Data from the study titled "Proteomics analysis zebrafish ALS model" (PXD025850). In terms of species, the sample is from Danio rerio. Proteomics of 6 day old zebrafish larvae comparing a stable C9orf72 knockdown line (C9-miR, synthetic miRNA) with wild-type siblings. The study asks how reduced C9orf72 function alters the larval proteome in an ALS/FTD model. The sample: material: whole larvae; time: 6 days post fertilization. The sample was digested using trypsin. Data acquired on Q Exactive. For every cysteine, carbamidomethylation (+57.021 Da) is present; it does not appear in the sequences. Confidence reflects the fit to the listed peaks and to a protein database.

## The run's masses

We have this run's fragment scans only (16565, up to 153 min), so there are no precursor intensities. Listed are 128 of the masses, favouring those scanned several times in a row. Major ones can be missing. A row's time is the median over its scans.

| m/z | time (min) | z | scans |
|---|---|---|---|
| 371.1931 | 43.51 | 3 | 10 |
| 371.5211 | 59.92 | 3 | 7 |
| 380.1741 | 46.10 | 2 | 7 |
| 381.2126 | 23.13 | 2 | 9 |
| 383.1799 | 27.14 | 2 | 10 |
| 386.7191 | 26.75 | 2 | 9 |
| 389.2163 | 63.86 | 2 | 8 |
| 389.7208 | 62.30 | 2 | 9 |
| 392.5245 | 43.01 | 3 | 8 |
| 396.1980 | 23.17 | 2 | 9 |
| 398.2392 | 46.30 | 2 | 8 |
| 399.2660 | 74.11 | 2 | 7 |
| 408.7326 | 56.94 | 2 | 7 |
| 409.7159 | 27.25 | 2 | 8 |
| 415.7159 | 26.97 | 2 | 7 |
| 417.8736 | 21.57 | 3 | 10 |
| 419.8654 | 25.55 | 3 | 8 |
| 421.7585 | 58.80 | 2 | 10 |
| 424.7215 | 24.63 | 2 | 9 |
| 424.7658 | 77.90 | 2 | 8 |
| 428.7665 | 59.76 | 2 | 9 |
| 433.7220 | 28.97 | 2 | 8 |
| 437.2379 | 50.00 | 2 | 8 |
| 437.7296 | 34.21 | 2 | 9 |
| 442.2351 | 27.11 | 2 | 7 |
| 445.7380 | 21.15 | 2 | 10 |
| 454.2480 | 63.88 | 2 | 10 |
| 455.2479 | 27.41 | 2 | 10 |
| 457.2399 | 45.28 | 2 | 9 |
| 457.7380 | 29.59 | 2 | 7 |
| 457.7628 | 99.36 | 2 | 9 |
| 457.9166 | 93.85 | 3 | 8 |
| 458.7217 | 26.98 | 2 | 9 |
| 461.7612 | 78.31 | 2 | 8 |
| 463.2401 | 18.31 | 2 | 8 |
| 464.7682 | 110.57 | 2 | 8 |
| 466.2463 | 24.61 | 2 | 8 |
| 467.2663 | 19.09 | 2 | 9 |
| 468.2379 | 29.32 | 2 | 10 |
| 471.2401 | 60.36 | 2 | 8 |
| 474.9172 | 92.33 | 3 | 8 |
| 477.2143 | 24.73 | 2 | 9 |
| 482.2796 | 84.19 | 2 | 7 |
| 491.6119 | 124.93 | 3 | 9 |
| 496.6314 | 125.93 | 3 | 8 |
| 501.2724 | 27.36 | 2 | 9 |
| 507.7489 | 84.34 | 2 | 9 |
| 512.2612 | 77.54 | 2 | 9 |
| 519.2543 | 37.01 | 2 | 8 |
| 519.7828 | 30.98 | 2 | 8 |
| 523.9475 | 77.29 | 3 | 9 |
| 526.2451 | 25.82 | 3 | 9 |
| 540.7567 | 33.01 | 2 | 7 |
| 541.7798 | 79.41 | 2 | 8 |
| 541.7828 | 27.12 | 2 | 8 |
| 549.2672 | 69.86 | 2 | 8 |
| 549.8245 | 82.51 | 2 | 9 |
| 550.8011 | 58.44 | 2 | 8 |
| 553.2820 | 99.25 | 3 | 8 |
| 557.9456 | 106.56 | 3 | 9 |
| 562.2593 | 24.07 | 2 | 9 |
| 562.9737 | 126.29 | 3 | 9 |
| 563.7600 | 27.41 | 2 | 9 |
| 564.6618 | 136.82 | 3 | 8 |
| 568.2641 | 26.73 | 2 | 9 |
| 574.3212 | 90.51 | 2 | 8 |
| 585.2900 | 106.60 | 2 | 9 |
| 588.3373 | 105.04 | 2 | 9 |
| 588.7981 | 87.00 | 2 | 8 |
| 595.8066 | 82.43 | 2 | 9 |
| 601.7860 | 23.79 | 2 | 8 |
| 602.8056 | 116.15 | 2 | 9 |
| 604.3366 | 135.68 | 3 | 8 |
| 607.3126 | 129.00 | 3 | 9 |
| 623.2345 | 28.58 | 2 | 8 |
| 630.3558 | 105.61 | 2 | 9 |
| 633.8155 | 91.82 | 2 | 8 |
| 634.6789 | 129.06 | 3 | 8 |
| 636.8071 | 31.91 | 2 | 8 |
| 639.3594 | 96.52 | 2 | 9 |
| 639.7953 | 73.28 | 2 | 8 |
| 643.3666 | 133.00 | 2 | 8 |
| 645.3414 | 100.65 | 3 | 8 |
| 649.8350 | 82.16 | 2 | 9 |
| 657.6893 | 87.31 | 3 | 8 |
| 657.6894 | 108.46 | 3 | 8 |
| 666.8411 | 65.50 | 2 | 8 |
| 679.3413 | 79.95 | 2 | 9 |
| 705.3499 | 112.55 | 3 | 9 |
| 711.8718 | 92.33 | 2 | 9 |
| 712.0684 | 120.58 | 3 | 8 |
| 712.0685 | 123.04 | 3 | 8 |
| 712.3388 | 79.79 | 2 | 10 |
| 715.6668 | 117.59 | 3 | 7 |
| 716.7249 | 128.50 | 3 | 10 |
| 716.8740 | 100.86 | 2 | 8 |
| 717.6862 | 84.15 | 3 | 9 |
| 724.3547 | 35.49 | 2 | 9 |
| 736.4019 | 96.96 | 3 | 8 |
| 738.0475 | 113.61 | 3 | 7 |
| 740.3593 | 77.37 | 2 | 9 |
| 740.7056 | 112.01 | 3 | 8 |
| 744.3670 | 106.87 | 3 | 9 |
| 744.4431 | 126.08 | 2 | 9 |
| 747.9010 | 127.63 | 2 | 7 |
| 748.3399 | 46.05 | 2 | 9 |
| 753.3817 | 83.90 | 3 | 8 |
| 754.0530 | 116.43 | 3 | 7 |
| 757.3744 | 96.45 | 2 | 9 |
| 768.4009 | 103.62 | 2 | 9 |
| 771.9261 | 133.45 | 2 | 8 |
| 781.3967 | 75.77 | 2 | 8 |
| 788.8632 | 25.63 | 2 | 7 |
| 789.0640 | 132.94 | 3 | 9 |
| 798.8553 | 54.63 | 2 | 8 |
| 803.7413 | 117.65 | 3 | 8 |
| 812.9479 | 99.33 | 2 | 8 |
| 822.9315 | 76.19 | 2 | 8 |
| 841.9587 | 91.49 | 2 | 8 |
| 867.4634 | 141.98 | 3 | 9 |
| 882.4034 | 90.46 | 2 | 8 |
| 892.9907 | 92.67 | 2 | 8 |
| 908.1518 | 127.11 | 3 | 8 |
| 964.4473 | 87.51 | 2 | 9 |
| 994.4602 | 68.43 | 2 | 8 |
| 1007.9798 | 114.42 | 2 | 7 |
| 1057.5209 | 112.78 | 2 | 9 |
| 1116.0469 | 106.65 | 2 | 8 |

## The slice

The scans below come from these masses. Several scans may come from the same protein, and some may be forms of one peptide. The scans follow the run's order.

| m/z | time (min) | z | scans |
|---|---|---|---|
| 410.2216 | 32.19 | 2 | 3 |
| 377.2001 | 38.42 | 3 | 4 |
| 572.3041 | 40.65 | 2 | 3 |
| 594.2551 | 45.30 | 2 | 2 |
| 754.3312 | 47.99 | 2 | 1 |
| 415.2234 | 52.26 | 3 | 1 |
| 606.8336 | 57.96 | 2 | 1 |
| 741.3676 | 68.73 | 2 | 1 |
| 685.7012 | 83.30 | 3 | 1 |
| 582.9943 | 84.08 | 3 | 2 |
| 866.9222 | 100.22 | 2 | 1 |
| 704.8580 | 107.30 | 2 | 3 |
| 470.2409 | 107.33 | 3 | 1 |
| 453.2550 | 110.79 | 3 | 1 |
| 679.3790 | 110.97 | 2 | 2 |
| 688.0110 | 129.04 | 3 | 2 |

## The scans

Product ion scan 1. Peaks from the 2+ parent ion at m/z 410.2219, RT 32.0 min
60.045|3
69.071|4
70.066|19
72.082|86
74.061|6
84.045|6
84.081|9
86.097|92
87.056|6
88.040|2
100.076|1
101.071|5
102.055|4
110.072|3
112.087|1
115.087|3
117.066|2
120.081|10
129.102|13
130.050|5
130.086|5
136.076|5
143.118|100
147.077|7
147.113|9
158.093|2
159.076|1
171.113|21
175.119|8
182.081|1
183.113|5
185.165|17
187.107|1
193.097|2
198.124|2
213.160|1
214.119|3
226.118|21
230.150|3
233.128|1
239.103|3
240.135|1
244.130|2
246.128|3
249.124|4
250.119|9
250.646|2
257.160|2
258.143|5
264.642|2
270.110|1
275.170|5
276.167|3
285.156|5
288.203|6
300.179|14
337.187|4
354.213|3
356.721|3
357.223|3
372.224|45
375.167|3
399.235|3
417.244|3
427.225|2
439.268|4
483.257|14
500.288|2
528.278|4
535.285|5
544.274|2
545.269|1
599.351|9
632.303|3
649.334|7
Plausible peptides:
#1 AVNYPQK (prob. 99%)
Protein: Mucin 5.1, oligomeric mucus/gel-forming (muc5.1, X1WBL9)
Assignments: 70.066 = Imm-P, 72.082 = Imm-V, 84.045 = Imm-Q-NH3, 84.081 = Imm-K-NH3, 87.056 = Imm-N, 101.071 = Imm-Q, 129.102 = y1-H2O+, 130.086 = y1-NH3+, 136.076 = Imm-Y, 143.118 = a2+, 147.113 = y1+, 171.113 = b2+, 198.124 = int. PQ-CO, 214.119 = int. VN, 226.118 = int. PQ, 257.160 = a3+, 258.143 = y2-NH3+, 275.170 = y2+, 285.156 = b3+, 354.213 = y3-H2O+, 372.224 = y3+, 375.167 = int. NYP, 535.285 = y4+, 545.269 = b5+, 632.303 = y5-NH3+, 649.334 = y5+

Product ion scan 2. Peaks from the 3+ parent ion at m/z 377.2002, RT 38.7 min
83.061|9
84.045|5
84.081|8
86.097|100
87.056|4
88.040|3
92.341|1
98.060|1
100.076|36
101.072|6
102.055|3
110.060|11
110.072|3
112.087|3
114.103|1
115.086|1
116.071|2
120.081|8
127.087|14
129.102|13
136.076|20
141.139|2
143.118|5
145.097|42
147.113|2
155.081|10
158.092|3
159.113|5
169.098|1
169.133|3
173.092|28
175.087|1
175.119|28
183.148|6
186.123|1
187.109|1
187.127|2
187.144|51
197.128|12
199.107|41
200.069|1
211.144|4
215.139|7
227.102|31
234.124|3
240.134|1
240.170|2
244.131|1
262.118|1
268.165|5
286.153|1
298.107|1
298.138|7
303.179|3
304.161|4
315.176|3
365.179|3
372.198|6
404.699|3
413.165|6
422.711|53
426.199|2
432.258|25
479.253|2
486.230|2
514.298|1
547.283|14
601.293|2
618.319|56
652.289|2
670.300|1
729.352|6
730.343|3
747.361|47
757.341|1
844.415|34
Plausible peptides:
#1 ATLPEADKER (prob. 99%)
Protein: Actinin alpha 3a (actn3a, Q7SYD3)
Assignments: 84.045 = Imm-E-H2O, 84.081 = Imm-K-NH3, 86.097 = Imm-L/I, 88.040 = Imm-D, 102.055 = Imm-E, 112.087 = Imm-R-NH3, 145.097 = a2+, 155.081 = b2-H2O+, 158.092 = y1-NH3+, 173.092 = b2+, 175.119 = y1+, 183.148 = int. LP-CO, 187.144 = int. TL-CO, 197.128 = int. TL-H2O, 199.107 = int. PE-CO, 211.144 = int. LP, 215.139 = int. TL, 227.102 = int. PE, 244.131 = int. DK, 268.165 = b3-H2O+, 286.153 = y2-H2O+, 298.138 = int. PEA, 304.161 = y2+, 365.179 = y6-H2O++, 413.165 = int. PEAD, 422.711 = y7++, 432.258 = y3+, 479.253 = y8++, 547.283 = y4+, 601.293 = y5-NH3+, 618.319 = y5+, 670.300 = int. PEADKE, 729.352 = y6-H2O+, 747.361 = y6+, 844.415 = y7+

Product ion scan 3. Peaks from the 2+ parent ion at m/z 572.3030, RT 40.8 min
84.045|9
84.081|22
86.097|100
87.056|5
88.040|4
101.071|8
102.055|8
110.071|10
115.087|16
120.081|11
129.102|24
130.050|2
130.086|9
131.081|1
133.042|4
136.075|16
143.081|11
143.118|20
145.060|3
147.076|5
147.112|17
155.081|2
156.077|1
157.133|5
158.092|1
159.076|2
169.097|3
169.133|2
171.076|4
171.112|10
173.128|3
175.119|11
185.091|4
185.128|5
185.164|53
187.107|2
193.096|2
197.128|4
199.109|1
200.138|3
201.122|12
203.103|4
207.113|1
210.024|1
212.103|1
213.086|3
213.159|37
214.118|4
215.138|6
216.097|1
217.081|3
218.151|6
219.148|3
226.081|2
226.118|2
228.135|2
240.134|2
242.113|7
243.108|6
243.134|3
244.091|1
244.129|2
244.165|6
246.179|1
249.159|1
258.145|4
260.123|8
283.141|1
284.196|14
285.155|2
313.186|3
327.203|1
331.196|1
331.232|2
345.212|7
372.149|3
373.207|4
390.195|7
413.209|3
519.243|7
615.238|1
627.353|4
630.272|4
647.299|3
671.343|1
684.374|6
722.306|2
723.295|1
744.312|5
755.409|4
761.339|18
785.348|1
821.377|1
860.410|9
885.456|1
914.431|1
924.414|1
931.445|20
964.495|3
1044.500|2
Plausible peptides:
#1 VLAVNQENEK (prob. 99%)
Protein: Actinin alpha 3a (actn3a, Q7SYD3)
Assignments: 84.045 = Imm-E-H2O, 84.081 = Imm-K-NH3, 86.097 = Imm-L/I, 87.056 = Imm-N, 101.071 = Imm-Q, 102.055 = Imm-E, 129.102 = y1-H2O+, 130.086 = y1-NH3+, 143.118 = int. AV-CO, 147.112 = y1+, 157.133 = int. LA-CO, 171.112 = int. AV, 185.128 = int. LA, 185.164 = a2+, 213.159 = b2+, 214.118 = int. VN, 216.097 = int. EN-CO, 226.081 = int. EN-H2O, 243.108 = int. NQ, 244.091 = int. EN, 258.145 = y2-H2O+, 284.196 = b3+, 285.155 = int. AVN, 372.149 = int. NQE, 390.195 = y3+, 519.243 = y4+, 630.272 = y5-NH3+, 647.299 = y5+, 744.312 = y6-NH3+, 761.339 = y6+, 860.410 = y7+, 931.445 = y8+

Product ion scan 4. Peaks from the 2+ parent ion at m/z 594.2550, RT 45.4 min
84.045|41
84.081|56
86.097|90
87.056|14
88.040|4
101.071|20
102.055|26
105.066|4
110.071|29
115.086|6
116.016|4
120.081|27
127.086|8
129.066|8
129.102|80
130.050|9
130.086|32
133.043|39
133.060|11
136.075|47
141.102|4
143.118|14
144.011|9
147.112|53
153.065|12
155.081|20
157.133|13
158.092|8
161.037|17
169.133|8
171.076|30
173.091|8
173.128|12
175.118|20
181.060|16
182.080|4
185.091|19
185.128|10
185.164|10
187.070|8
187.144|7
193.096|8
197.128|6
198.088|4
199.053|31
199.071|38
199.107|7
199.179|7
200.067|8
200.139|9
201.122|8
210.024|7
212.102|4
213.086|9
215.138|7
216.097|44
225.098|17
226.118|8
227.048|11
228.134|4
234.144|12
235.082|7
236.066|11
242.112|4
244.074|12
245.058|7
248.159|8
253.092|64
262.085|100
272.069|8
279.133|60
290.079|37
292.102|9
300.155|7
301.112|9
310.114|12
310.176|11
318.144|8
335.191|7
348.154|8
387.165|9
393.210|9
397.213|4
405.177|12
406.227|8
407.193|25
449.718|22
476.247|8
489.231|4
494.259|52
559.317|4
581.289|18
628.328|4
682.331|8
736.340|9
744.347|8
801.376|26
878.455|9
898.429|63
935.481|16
Plausible peptides:
#1 CEPGYSPSYK (prob. 99%)
Protein: Cathepsin B (ctsba, Q6PH75)
Assignments: 84.045 = Imm-E-H2O, 84.081 = Imm-K-NH3, 102.055 = Imm-E, 129.102 = y1-H2O+, 130.086 = y1-NH3+, 133.043 = a1+, 136.075 = Imm-Y, 147.112 = y1+, 262.085 = a2+, 272.069 = b2-H2O+, 290.079 = b2+, 310.176 = y2+, 318.144 = int. PGY, 348.154 = int. YSP, 405.177 = int. PGYS, 449.718 = y8++, 476.247 = y4-H2O+, 494.259 = y4+, 581.289 = y5+, 744.347 = y6+, 801.376 = y7+, 898.429 = y8+

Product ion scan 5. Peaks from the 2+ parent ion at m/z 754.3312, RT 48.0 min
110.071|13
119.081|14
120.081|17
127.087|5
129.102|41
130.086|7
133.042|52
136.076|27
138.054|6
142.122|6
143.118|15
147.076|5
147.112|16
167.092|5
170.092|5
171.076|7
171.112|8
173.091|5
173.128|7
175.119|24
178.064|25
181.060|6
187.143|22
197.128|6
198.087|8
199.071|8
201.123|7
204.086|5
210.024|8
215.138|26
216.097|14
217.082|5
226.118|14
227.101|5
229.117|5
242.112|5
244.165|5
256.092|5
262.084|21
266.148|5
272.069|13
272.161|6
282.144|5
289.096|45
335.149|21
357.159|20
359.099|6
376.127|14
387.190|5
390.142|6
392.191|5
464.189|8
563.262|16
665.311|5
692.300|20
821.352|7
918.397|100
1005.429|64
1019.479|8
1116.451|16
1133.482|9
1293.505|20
Plausible peptides:
#1 ITCQSPEEVECR (prob. 99%)
Protein: Mucin 5.1, oligomeric mucus/gel-forming (muc5.1, X1WBL9)
Assignments: 133.042 = Imm-C(cam), 175.119 = y1+, 187.143 = a2+, 197.128 = b2-H2O+, 198.087 = int. QS-H2O, 201.123 = int. EV-CO, 215.138 = b2+, 216.097 = int. QS, 227.101 = int. PE, 229.117 = int. EV, 262.084 = int. TC, 289.096 = int. CQ, 335.149 = y2+, 357.159 = b3-H2O+, 376.127 = int. CQS, 390.142 = int. TCQ, 464.189 = y3+, 563.262 = y4+, 692.300 = y5+, 821.352 = y6+, 918.397 = y7+, 1005.429 = y8+, 1116.451 = y9-NH3+, 1133.482 = y9+, 1293.505 = y10+

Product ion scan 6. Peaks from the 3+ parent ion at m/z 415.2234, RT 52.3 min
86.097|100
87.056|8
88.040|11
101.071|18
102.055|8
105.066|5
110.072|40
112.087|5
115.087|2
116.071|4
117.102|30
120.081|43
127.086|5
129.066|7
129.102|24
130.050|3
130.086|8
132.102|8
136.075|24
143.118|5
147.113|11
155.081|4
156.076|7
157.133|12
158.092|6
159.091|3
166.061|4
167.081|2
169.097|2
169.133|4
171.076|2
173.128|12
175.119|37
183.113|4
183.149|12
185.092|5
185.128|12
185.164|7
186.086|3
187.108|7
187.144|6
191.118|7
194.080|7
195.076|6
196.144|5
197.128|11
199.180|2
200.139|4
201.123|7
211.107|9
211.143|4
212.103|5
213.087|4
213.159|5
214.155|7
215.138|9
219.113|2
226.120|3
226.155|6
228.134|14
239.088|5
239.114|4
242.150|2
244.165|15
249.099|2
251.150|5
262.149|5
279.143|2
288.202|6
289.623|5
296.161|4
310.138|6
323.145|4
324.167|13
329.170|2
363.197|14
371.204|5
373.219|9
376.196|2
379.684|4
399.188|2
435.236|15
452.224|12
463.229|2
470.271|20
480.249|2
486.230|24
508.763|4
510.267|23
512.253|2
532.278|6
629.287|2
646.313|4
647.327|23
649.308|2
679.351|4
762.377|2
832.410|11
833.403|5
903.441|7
Plausible peptides:
#1 VQLAGQHFTSR (prob. 99%)
Protein: Four and a half LIM domains protein 3 (fhl3a, E7EZP9)
Assignments: 86.097 = Imm-L/I, 101.071 = Imm-Q, 110.072 = Imm-H, 112.087 = Imm-R-NH3, 120.081 = Imm-F, 158.092 = y1-NH3+, 175.119 = y1+, 200.139 = a2+, 211.107 = b2-NH3+, 228.134 = b2+, 242.150 = int. LAG, 262.149 = y2+, 323.145 = int. GQH, 324.167 = y5++, 363.197 = y3+, 379.684 = y6-NH3++, 452.224 = y8++, 508.763 = y9++, 510.267 = y4+, 647.327 = y5+, 832.410 = y7+, 903.441 = y8+

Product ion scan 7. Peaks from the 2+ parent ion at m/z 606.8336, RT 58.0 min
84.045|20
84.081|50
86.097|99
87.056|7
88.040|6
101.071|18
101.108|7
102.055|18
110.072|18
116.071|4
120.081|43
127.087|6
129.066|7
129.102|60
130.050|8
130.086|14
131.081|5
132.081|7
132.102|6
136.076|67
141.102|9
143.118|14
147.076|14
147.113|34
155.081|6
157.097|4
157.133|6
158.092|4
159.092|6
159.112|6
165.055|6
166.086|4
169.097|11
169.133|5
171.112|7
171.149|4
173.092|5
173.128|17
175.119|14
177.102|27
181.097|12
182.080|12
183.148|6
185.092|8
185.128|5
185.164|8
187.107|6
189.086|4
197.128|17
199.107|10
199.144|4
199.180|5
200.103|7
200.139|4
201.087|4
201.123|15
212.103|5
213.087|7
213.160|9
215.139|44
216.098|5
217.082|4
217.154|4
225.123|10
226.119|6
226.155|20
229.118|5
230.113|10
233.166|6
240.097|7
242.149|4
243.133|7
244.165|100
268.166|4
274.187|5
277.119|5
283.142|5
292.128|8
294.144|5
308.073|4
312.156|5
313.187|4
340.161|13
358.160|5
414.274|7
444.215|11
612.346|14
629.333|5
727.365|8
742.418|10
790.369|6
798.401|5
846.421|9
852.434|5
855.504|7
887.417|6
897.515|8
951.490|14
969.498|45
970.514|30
Plausible peptides:
#1 EIDLINRDPK (prob. 99%)
Protein: Caveolin (cav3, Q6YLH7)
Assignments: 84.045 = Imm-E-H2O, 84.081 = Imm-K-NH3, 86.097 = Imm-L/I, 87.056 = Imm-N, 88.040 = Imm-D, 101.108 = Imm-K, 102.055 = a1+, 129.102 = y1-H2O+, 130.086 = y1-NH3+, 147.113 = y1+, 215.139 = a2+, 225.123 = b2-H2O+, 226.155 = y2-H2O+, 243.133 = b2+, 244.165 = y2+, 358.160 = b3+, 629.333 = y5+, 742.418 = y6+, 855.504 = y7+, 951.490 = b8-H2O+, 969.498 = b8+

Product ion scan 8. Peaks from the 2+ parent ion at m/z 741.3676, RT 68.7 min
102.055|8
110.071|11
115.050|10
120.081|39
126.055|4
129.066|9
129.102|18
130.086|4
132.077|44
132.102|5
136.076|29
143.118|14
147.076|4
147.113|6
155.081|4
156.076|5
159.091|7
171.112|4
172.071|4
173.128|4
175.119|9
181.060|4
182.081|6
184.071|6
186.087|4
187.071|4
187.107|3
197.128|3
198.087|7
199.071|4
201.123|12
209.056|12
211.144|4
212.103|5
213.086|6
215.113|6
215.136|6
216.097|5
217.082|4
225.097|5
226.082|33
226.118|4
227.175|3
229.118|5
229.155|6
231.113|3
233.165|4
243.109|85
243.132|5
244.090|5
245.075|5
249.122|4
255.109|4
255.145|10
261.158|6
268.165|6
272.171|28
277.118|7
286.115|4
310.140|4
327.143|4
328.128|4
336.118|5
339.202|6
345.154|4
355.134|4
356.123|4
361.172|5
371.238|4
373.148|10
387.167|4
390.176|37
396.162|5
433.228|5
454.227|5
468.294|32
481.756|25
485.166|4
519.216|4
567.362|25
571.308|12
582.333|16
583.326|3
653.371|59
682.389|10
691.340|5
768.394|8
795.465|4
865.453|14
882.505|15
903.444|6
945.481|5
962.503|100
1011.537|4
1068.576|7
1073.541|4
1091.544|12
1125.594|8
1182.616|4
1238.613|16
Plausible peptides:
#1 AGGGGGGGESLDVPVPR (prob. 99%)
Protein: Far upstream element-binding protein 1 isoform X1 (fubp1, A0AB32TXQ2)
Assignments: 102.055 = Imm-E, 129.066 = b2+, 172.071 = int. GGG, 175.119 = y1+, 186.087 = b3+, 215.113 = a4+, 225.097 = b4-H2O+, 243.109 = b4+, 255.145 = y2-NH3+, 272.171 = y2+, 371.238 = y3+, 396.162 = b7-H2O+, 468.294 = y4+, 567.362 = y5+, 682.389 = y6+, 795.465 = y7+, 882.505 = y8+, 1011.537 = y9+, 1068.576 = y10+, 1125.594 = y11+, 1182.616 = y12+
Probably co-isolated: NQFEPPDAPNVPR, 2+, precursor 740.86. Ions: 390.176 = b3+, 519.216 = b4+, 582.333 = y5+, 653.371 = y6+, 865.453 = y8+, 962.503 = y9+, 1091.544 = y10+, 1238.613 = y11+

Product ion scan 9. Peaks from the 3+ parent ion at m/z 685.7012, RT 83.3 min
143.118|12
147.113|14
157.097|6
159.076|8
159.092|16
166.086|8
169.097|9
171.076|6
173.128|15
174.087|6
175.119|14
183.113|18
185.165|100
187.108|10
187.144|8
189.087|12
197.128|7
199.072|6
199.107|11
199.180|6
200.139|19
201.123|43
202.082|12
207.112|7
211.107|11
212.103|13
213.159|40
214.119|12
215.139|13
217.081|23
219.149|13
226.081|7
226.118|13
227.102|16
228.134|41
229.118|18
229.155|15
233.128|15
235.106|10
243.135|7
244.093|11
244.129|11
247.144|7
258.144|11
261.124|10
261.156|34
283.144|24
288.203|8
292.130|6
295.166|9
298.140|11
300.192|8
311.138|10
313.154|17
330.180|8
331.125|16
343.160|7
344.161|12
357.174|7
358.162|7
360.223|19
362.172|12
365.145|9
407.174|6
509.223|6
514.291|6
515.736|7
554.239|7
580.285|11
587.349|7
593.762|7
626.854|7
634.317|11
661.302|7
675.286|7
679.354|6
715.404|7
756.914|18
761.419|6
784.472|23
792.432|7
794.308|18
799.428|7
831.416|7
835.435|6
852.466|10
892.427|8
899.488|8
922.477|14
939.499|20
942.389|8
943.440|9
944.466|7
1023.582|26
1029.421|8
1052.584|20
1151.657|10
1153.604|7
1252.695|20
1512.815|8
Plausible peptides:
#1 IVSENPYTVLSHQNIVNK (prob. 99%)
Protein: Actinin alpha 3a (actn3a, Q7SYD3)
Assignments: 147.113 = y1+, 185.165 = a2+, 213.159 = b2+, 244.129 = y2-NH3+, 261.156 = y2+, 300.192 = b3+, 331.125 = int. SEN, 344.161 = int. PYT-H2O, 360.223 = y3+, 362.172 = int. PYT, 587.349 = y5+, 626.854 = y11++, 715.404 = y6+, 756.914 = y13++, 835.435 = y7-NH3+, 852.466 = y7+, 922.477 = y8-NH3+, 939.499 = y8+, 1052.584 = y9+, 1151.657 = y10+, 1252.695 = y11+, 1512.815 = y13+

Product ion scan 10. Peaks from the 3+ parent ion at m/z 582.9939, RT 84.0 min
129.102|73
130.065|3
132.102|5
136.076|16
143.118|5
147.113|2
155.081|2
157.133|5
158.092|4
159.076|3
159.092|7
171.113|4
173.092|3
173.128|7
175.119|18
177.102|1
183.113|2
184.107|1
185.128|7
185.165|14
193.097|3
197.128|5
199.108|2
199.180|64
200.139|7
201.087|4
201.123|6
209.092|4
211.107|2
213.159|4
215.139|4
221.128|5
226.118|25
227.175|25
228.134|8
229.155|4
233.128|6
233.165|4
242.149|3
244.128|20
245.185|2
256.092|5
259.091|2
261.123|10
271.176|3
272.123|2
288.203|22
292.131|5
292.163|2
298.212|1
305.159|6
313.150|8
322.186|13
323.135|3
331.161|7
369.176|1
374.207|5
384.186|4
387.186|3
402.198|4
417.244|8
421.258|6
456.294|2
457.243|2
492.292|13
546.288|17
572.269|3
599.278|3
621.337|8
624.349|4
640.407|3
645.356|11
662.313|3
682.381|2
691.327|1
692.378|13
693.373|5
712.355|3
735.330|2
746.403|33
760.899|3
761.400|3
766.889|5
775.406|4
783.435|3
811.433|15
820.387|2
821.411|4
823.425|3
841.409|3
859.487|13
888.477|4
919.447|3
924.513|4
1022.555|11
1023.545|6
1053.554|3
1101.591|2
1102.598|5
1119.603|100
Plausible peptides:
#1 ILASDKPYITVEELR (prob. 99%)
Protein: a variant or close relative of Actinin alpha 3a (actn3a, Q7SYD3)
Assignments: 136.076 = Imm-Y, 157.133 = int. LA-CO, 158.092 = y1-NH3+, 159.076 = int. AS, 173.128 = int. TV-CO, 175.119 = y1+, 183.113 = int. TV-H2O, 185.128 = int. LA, 197.128 = int. IT-H2O, 199.180 = a2+, 201.123 = int. TV, 215.139 = int. IT, 227.175 = b2+, 233.128 = int. PY-CO, 244.128 = int. DK, 259.091 = int. EE, 261.123 = int. PY, 271.176 = y2-NH3+, 288.203 = y2+, 298.212 = b3+, 313.150 = int. SDK-H2O, 331.161 = int. SDK, 374.207 = int. PYI, 387.186 = int. LASD, 402.198 = int. ASDK, 417.244 = y3+, 546.288 = y4+, 624.349 = y10++, 645.356 = y5+, 746.403 = y6+, 760.899 = y13++, 761.400 = y13++ M+1, 859.487 = y7+, 888.477 = b8+, 1022.555 = y8+, 1101.591 = y9-H2O+, 1119.603 = y9+

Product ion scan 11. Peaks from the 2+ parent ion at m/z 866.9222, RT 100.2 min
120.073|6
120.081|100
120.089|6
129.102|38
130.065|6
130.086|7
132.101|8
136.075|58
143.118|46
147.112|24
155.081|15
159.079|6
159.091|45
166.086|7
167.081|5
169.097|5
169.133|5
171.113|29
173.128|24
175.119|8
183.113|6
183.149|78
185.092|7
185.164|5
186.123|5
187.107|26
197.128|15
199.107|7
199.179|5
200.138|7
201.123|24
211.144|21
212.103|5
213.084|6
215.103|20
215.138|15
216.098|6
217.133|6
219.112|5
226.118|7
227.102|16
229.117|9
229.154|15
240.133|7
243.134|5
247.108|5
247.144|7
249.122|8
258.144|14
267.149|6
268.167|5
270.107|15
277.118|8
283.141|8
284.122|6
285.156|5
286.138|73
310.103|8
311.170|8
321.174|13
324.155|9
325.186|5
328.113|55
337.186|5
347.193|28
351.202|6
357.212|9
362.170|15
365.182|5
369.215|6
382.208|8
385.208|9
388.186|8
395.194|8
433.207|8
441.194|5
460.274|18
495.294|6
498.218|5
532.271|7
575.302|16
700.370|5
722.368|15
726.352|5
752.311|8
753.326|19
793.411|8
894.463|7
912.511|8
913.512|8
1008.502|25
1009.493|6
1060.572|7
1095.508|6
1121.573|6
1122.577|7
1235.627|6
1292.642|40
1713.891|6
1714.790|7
Plausible peptides:
#1 DDPIGNLNTAFDIAEK (prob. 98%)
Protein: Actinin alpha 3a (actn3a, Q7SYD3)
Assignments: 120.081 = Imm-F, 129.102 = y1-H2O+, 130.086 = y1-NH3+, 147.112 = y1+, 258.144 = y2-H2O+, 268.167 = int. PIG, 285.156 = int. IGN, 310.103 = b3-H2O+, 328.113 = b3+, 347.193 = y3+, 382.208 = int. PIGN, 441.194 = b4+, 460.274 = y4+, 495.294 = int. PIGNL, 498.218 = b5+, 575.302 = y5+, 722.368 = y6+, 793.411 = y7+, 894.463 = y8+, 1008.502 = y9+, 1121.573 = y10+, 1122.577 = y10+ M+1, 1235.627 = y11+, 1292.642 = y12+

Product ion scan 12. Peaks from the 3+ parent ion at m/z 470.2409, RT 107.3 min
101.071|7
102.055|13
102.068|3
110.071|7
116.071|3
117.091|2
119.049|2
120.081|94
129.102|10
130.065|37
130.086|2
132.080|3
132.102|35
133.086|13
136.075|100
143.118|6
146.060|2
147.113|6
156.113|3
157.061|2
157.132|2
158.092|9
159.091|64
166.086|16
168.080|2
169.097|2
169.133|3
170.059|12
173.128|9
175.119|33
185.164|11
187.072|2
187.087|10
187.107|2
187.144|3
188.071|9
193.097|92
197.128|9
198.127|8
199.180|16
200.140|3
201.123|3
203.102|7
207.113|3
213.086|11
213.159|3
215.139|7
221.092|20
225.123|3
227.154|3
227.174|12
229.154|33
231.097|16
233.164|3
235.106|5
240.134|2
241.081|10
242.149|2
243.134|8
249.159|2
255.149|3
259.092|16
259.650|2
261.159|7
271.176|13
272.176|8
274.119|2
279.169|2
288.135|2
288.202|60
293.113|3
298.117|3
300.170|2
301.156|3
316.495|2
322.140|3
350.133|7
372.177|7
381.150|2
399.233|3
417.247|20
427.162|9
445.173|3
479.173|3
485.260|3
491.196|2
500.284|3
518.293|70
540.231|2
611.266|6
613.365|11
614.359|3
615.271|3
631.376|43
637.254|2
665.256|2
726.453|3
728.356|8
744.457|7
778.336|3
Plausible peptides:
#1 GYEEWLLTEIR (prob. 99%)
Protein: Actinin alpha 3a (actn3a, Q7SYD3)
Assignments: 102.055 = Imm-E, 136.075 = Imm-Y, 158.092 = y1-NH3+, 159.091 = Imm-W, 175.119 = y1+, 187.144 = int. LT-CO, 193.097 = a2+, 197.128 = int. LT-H2O, 199.180 = int. LL-CO, 203.102 = int. TE-CO, 213.086 = int. TE-H2O, 215.139 = int. LT, 221.092 = b2+, 225.123 = int. EI-H2O, 227.174 = int. LL, 231.097 = int. TE, 241.081 = int. EE-H2O, 243.134 = int. EI, 259.092 = int. EE, 259.650 = y4++, 271.176 = y2-NH3+, 272.176 = int. WL-CO, 288.202 = y2+, 293.113 = int. YE, 300.170 = int. WL, 322.140 = a3+, 350.133 = b3+, 399.233 = y3-H2O+, 417.247 = y3+, 427.162 = int. EEW-H2O, 445.173 = int. EEW, 479.173 = b4+, 500.284 = y4-H2O+, 518.293 = y4+, 613.365 = y5-H2O+, 631.376 = y5+, 665.256 = b5+, 726.453 = y6-H2O+, 744.457 = y6+, 778.336 = b6+

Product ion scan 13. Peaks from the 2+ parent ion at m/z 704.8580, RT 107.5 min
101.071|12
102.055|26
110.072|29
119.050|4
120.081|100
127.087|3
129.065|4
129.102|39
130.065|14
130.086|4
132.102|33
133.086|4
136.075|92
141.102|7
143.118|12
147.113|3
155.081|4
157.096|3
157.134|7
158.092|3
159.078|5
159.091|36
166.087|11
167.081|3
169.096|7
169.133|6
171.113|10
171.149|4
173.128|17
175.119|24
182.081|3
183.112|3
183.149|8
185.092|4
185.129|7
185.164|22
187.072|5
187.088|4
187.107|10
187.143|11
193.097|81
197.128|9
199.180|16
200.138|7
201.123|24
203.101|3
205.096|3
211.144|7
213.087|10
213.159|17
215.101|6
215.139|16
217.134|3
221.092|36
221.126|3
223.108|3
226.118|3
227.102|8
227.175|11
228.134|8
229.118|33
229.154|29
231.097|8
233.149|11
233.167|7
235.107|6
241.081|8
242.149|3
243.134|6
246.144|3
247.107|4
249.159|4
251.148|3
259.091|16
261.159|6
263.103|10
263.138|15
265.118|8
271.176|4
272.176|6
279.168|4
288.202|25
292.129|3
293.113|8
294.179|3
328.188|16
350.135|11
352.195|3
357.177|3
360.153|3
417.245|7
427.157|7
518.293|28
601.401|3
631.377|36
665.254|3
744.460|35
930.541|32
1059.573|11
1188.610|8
Same neutral mass as scan 12, at another charge and at about the same time. Recurring here: that scan's b3+, b5+, y1+, y2+, y3+, y4+, y5+ and y6+.
Plausible peptides:
#1 GYEEWLLTEIR (prob. 99%)
Protein: Actinin alpha 3a (actn3a, Q7SYD3)
Assignments: 102.055 = Imm-E, 136.075 = Imm-Y, 158.092 = y1-NH3+, 159.091 = Imm-W, 175.119 = y1+, 193.097 = a2+, 221.092 = b2+, 271.176 = y2-NH3+, 288.202 = y2+, 350.135 = b3+, 417.245 = y3+, 518.293 = y4+, 631.377 = y5+, 665.254 = b5+, 744.460 = y6+, 930.541 = y7+, 1059.573 = y8+

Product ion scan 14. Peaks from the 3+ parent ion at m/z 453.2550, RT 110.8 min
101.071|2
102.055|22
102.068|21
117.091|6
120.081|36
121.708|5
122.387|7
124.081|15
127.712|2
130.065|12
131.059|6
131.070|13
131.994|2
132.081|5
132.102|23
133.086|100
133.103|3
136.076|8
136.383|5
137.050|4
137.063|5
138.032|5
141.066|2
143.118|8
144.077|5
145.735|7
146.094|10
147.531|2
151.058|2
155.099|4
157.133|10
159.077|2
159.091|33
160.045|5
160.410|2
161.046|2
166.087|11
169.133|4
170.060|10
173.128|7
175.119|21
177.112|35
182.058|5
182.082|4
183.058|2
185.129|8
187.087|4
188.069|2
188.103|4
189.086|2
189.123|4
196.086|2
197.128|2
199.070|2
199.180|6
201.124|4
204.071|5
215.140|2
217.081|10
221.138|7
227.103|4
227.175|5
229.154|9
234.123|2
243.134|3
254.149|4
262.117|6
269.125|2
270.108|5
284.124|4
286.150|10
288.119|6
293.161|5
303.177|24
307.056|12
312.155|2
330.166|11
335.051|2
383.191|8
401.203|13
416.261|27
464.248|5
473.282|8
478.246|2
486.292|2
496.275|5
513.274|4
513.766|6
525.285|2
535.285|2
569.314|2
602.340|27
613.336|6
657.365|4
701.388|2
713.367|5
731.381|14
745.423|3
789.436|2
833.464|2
Plausible peptides:
#1 LASELLEWIQR (prob. 99%)
Protein: Actinin alpha 3a (actn3a, Q7SYD3)
Assignments: 101.071 = Imm-Q, 102.055 = Imm-E, 157.133 = a2+, 159.091 = Imm-W, 175.119 = y1+, 185.129 = b2+, 254.149 = b3-H2O+, 270.108 = int. ASE-H2O, 286.150 = y2-NH3+, 288.119 = int. ASE, 293.161 = y4-NH3++, 303.177 = y2+, 312.155 = int. SEL-H2O, 330.166 = int. SEL, 383.191 = b4-H2O+, 401.203 = b4+, 416.261 = y3+, 496.275 = b5-H2O+, 535.285 = y8-NH3++, 602.340 = y4+, 713.367 = y5-H2O+, 731.381 = y5+

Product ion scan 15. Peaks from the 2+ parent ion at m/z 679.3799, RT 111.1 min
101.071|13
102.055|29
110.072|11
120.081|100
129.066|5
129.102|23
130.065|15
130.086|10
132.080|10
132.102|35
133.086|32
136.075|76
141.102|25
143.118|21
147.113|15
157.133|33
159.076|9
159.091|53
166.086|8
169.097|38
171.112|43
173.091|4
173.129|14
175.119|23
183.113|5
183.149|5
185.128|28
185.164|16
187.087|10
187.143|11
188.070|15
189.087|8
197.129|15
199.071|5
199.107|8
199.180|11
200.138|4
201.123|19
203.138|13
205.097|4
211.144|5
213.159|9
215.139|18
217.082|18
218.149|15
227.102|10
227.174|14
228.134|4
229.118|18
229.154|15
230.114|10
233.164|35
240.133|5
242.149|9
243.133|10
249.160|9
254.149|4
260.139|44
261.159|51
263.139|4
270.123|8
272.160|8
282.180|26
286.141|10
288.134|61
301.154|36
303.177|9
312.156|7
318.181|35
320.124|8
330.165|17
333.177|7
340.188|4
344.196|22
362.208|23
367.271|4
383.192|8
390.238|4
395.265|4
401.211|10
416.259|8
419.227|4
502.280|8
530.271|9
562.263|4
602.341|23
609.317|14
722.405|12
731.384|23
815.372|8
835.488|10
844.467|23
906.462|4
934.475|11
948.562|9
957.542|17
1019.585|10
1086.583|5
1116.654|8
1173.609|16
The same neutral mass as scan 14, in a different charge state and at about the same time. Shared peaks include scan 14's b2+, y1+, y2+, y3+, y4+ and y5+.
Plausible peptides:
#1 LASELLEWIQR (prob. 99%)
Protein: Actinin alpha 3a (actn3a, Q7SYD3)
Assignments: 101.071 = Imm-Q, 102.055 = Imm-E, 157.133 = a2+, 159.091 = Imm-W, 175.119 = y1+, 185.128 = b2+, 254.149 = b3-H2O+, 272.160 = b3+, 303.177 = y2+, 383.192 = b4-H2O+, 416.259 = y3+, 602.341 = y4+, 731.384 = y5+, 844.467 = y6+, 957.542 = y7+, 1086.583 = y8+, 1173.609 = y9+
Probably co-isolated: IGAPALLLYIDAK, 2+, precursor 679.41. Ions: 147.113 = y1+, 171.112 = b2+, 218.149 = y2+, 242.149 = b3+, 333.177 = y3+, 722.405 = y6+, 835.488 = y7+

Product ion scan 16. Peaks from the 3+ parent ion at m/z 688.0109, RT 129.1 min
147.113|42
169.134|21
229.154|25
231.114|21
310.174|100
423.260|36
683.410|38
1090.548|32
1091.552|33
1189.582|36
Plausible peptides:
#1 NGPVEGAFTVYEDFLLYK (prob. 90%)
Protein: Cathepsin B (ctsba, Q6PH75)
Assignments: 147.113 = y1+, 310.174 = y2+, 423.260 = y3+, 683.410 = y5+, 1090.548 = y8+, 1091.552 = y8+ M+1

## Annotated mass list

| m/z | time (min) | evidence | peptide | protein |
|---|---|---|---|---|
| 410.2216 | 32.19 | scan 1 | AVNYPQK | muc5.1 |
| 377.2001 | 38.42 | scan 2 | ATLPEADKER | actn3a |
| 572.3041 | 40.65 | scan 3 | VLAVNQENEK | actn3a |
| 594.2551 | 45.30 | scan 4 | CEPGYSPSYK | ctsba |
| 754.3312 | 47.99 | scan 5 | ITCQSPEEVECR | muc5.1 |
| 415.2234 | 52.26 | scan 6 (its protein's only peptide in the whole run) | VQLAGQHFTSR | fhl3a (rests on one peptide) |
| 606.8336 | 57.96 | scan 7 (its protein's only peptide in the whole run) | EIDLINRDPK | cav3 (rests on one peptide) |
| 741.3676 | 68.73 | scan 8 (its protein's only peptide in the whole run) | AGGGGGGGESLDVPVPR | fubp1 (rests on one peptide) |
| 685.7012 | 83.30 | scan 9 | IVSENPYTVLSHQNIVNK | actn3a |
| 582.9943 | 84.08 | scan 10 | ILASDKPYITVEELR | a variant or close relative of actn3a |
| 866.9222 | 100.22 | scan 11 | DDPIGNLNTAFDIAEK | actn3a |
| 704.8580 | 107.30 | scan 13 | GYEEWLLTEIR | actn3a |
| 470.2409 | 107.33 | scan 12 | GYEEWLLTEIR | actn3a |
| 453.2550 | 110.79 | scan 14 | LASELLEWIQR | actn3a |
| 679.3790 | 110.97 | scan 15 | LASELLEWIQR | actn3a |
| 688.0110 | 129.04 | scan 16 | NGPVEGAFTVYEDFLLYK | ctsba |

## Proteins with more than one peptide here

- Scans 1 and 5: 2 peptides of Mucin 5.1, oligomeric mucus/gel-forming (muc5.1, X1WBL9). These scans cover residues 1417-1435 of its 5282 residues.
- Scans 2, 3, 9, 10, 11, 12, 13, 14 and 15: 7 peptides of Actinin alpha 3a (actn3a, Q7SYD3) or of its close relatives.
- Scans 4 and 16: 2 peptides of Cathepsin B (ctsba, Q6PH75). These scans cover residues 210-219 and 245-262 of its 330 residues.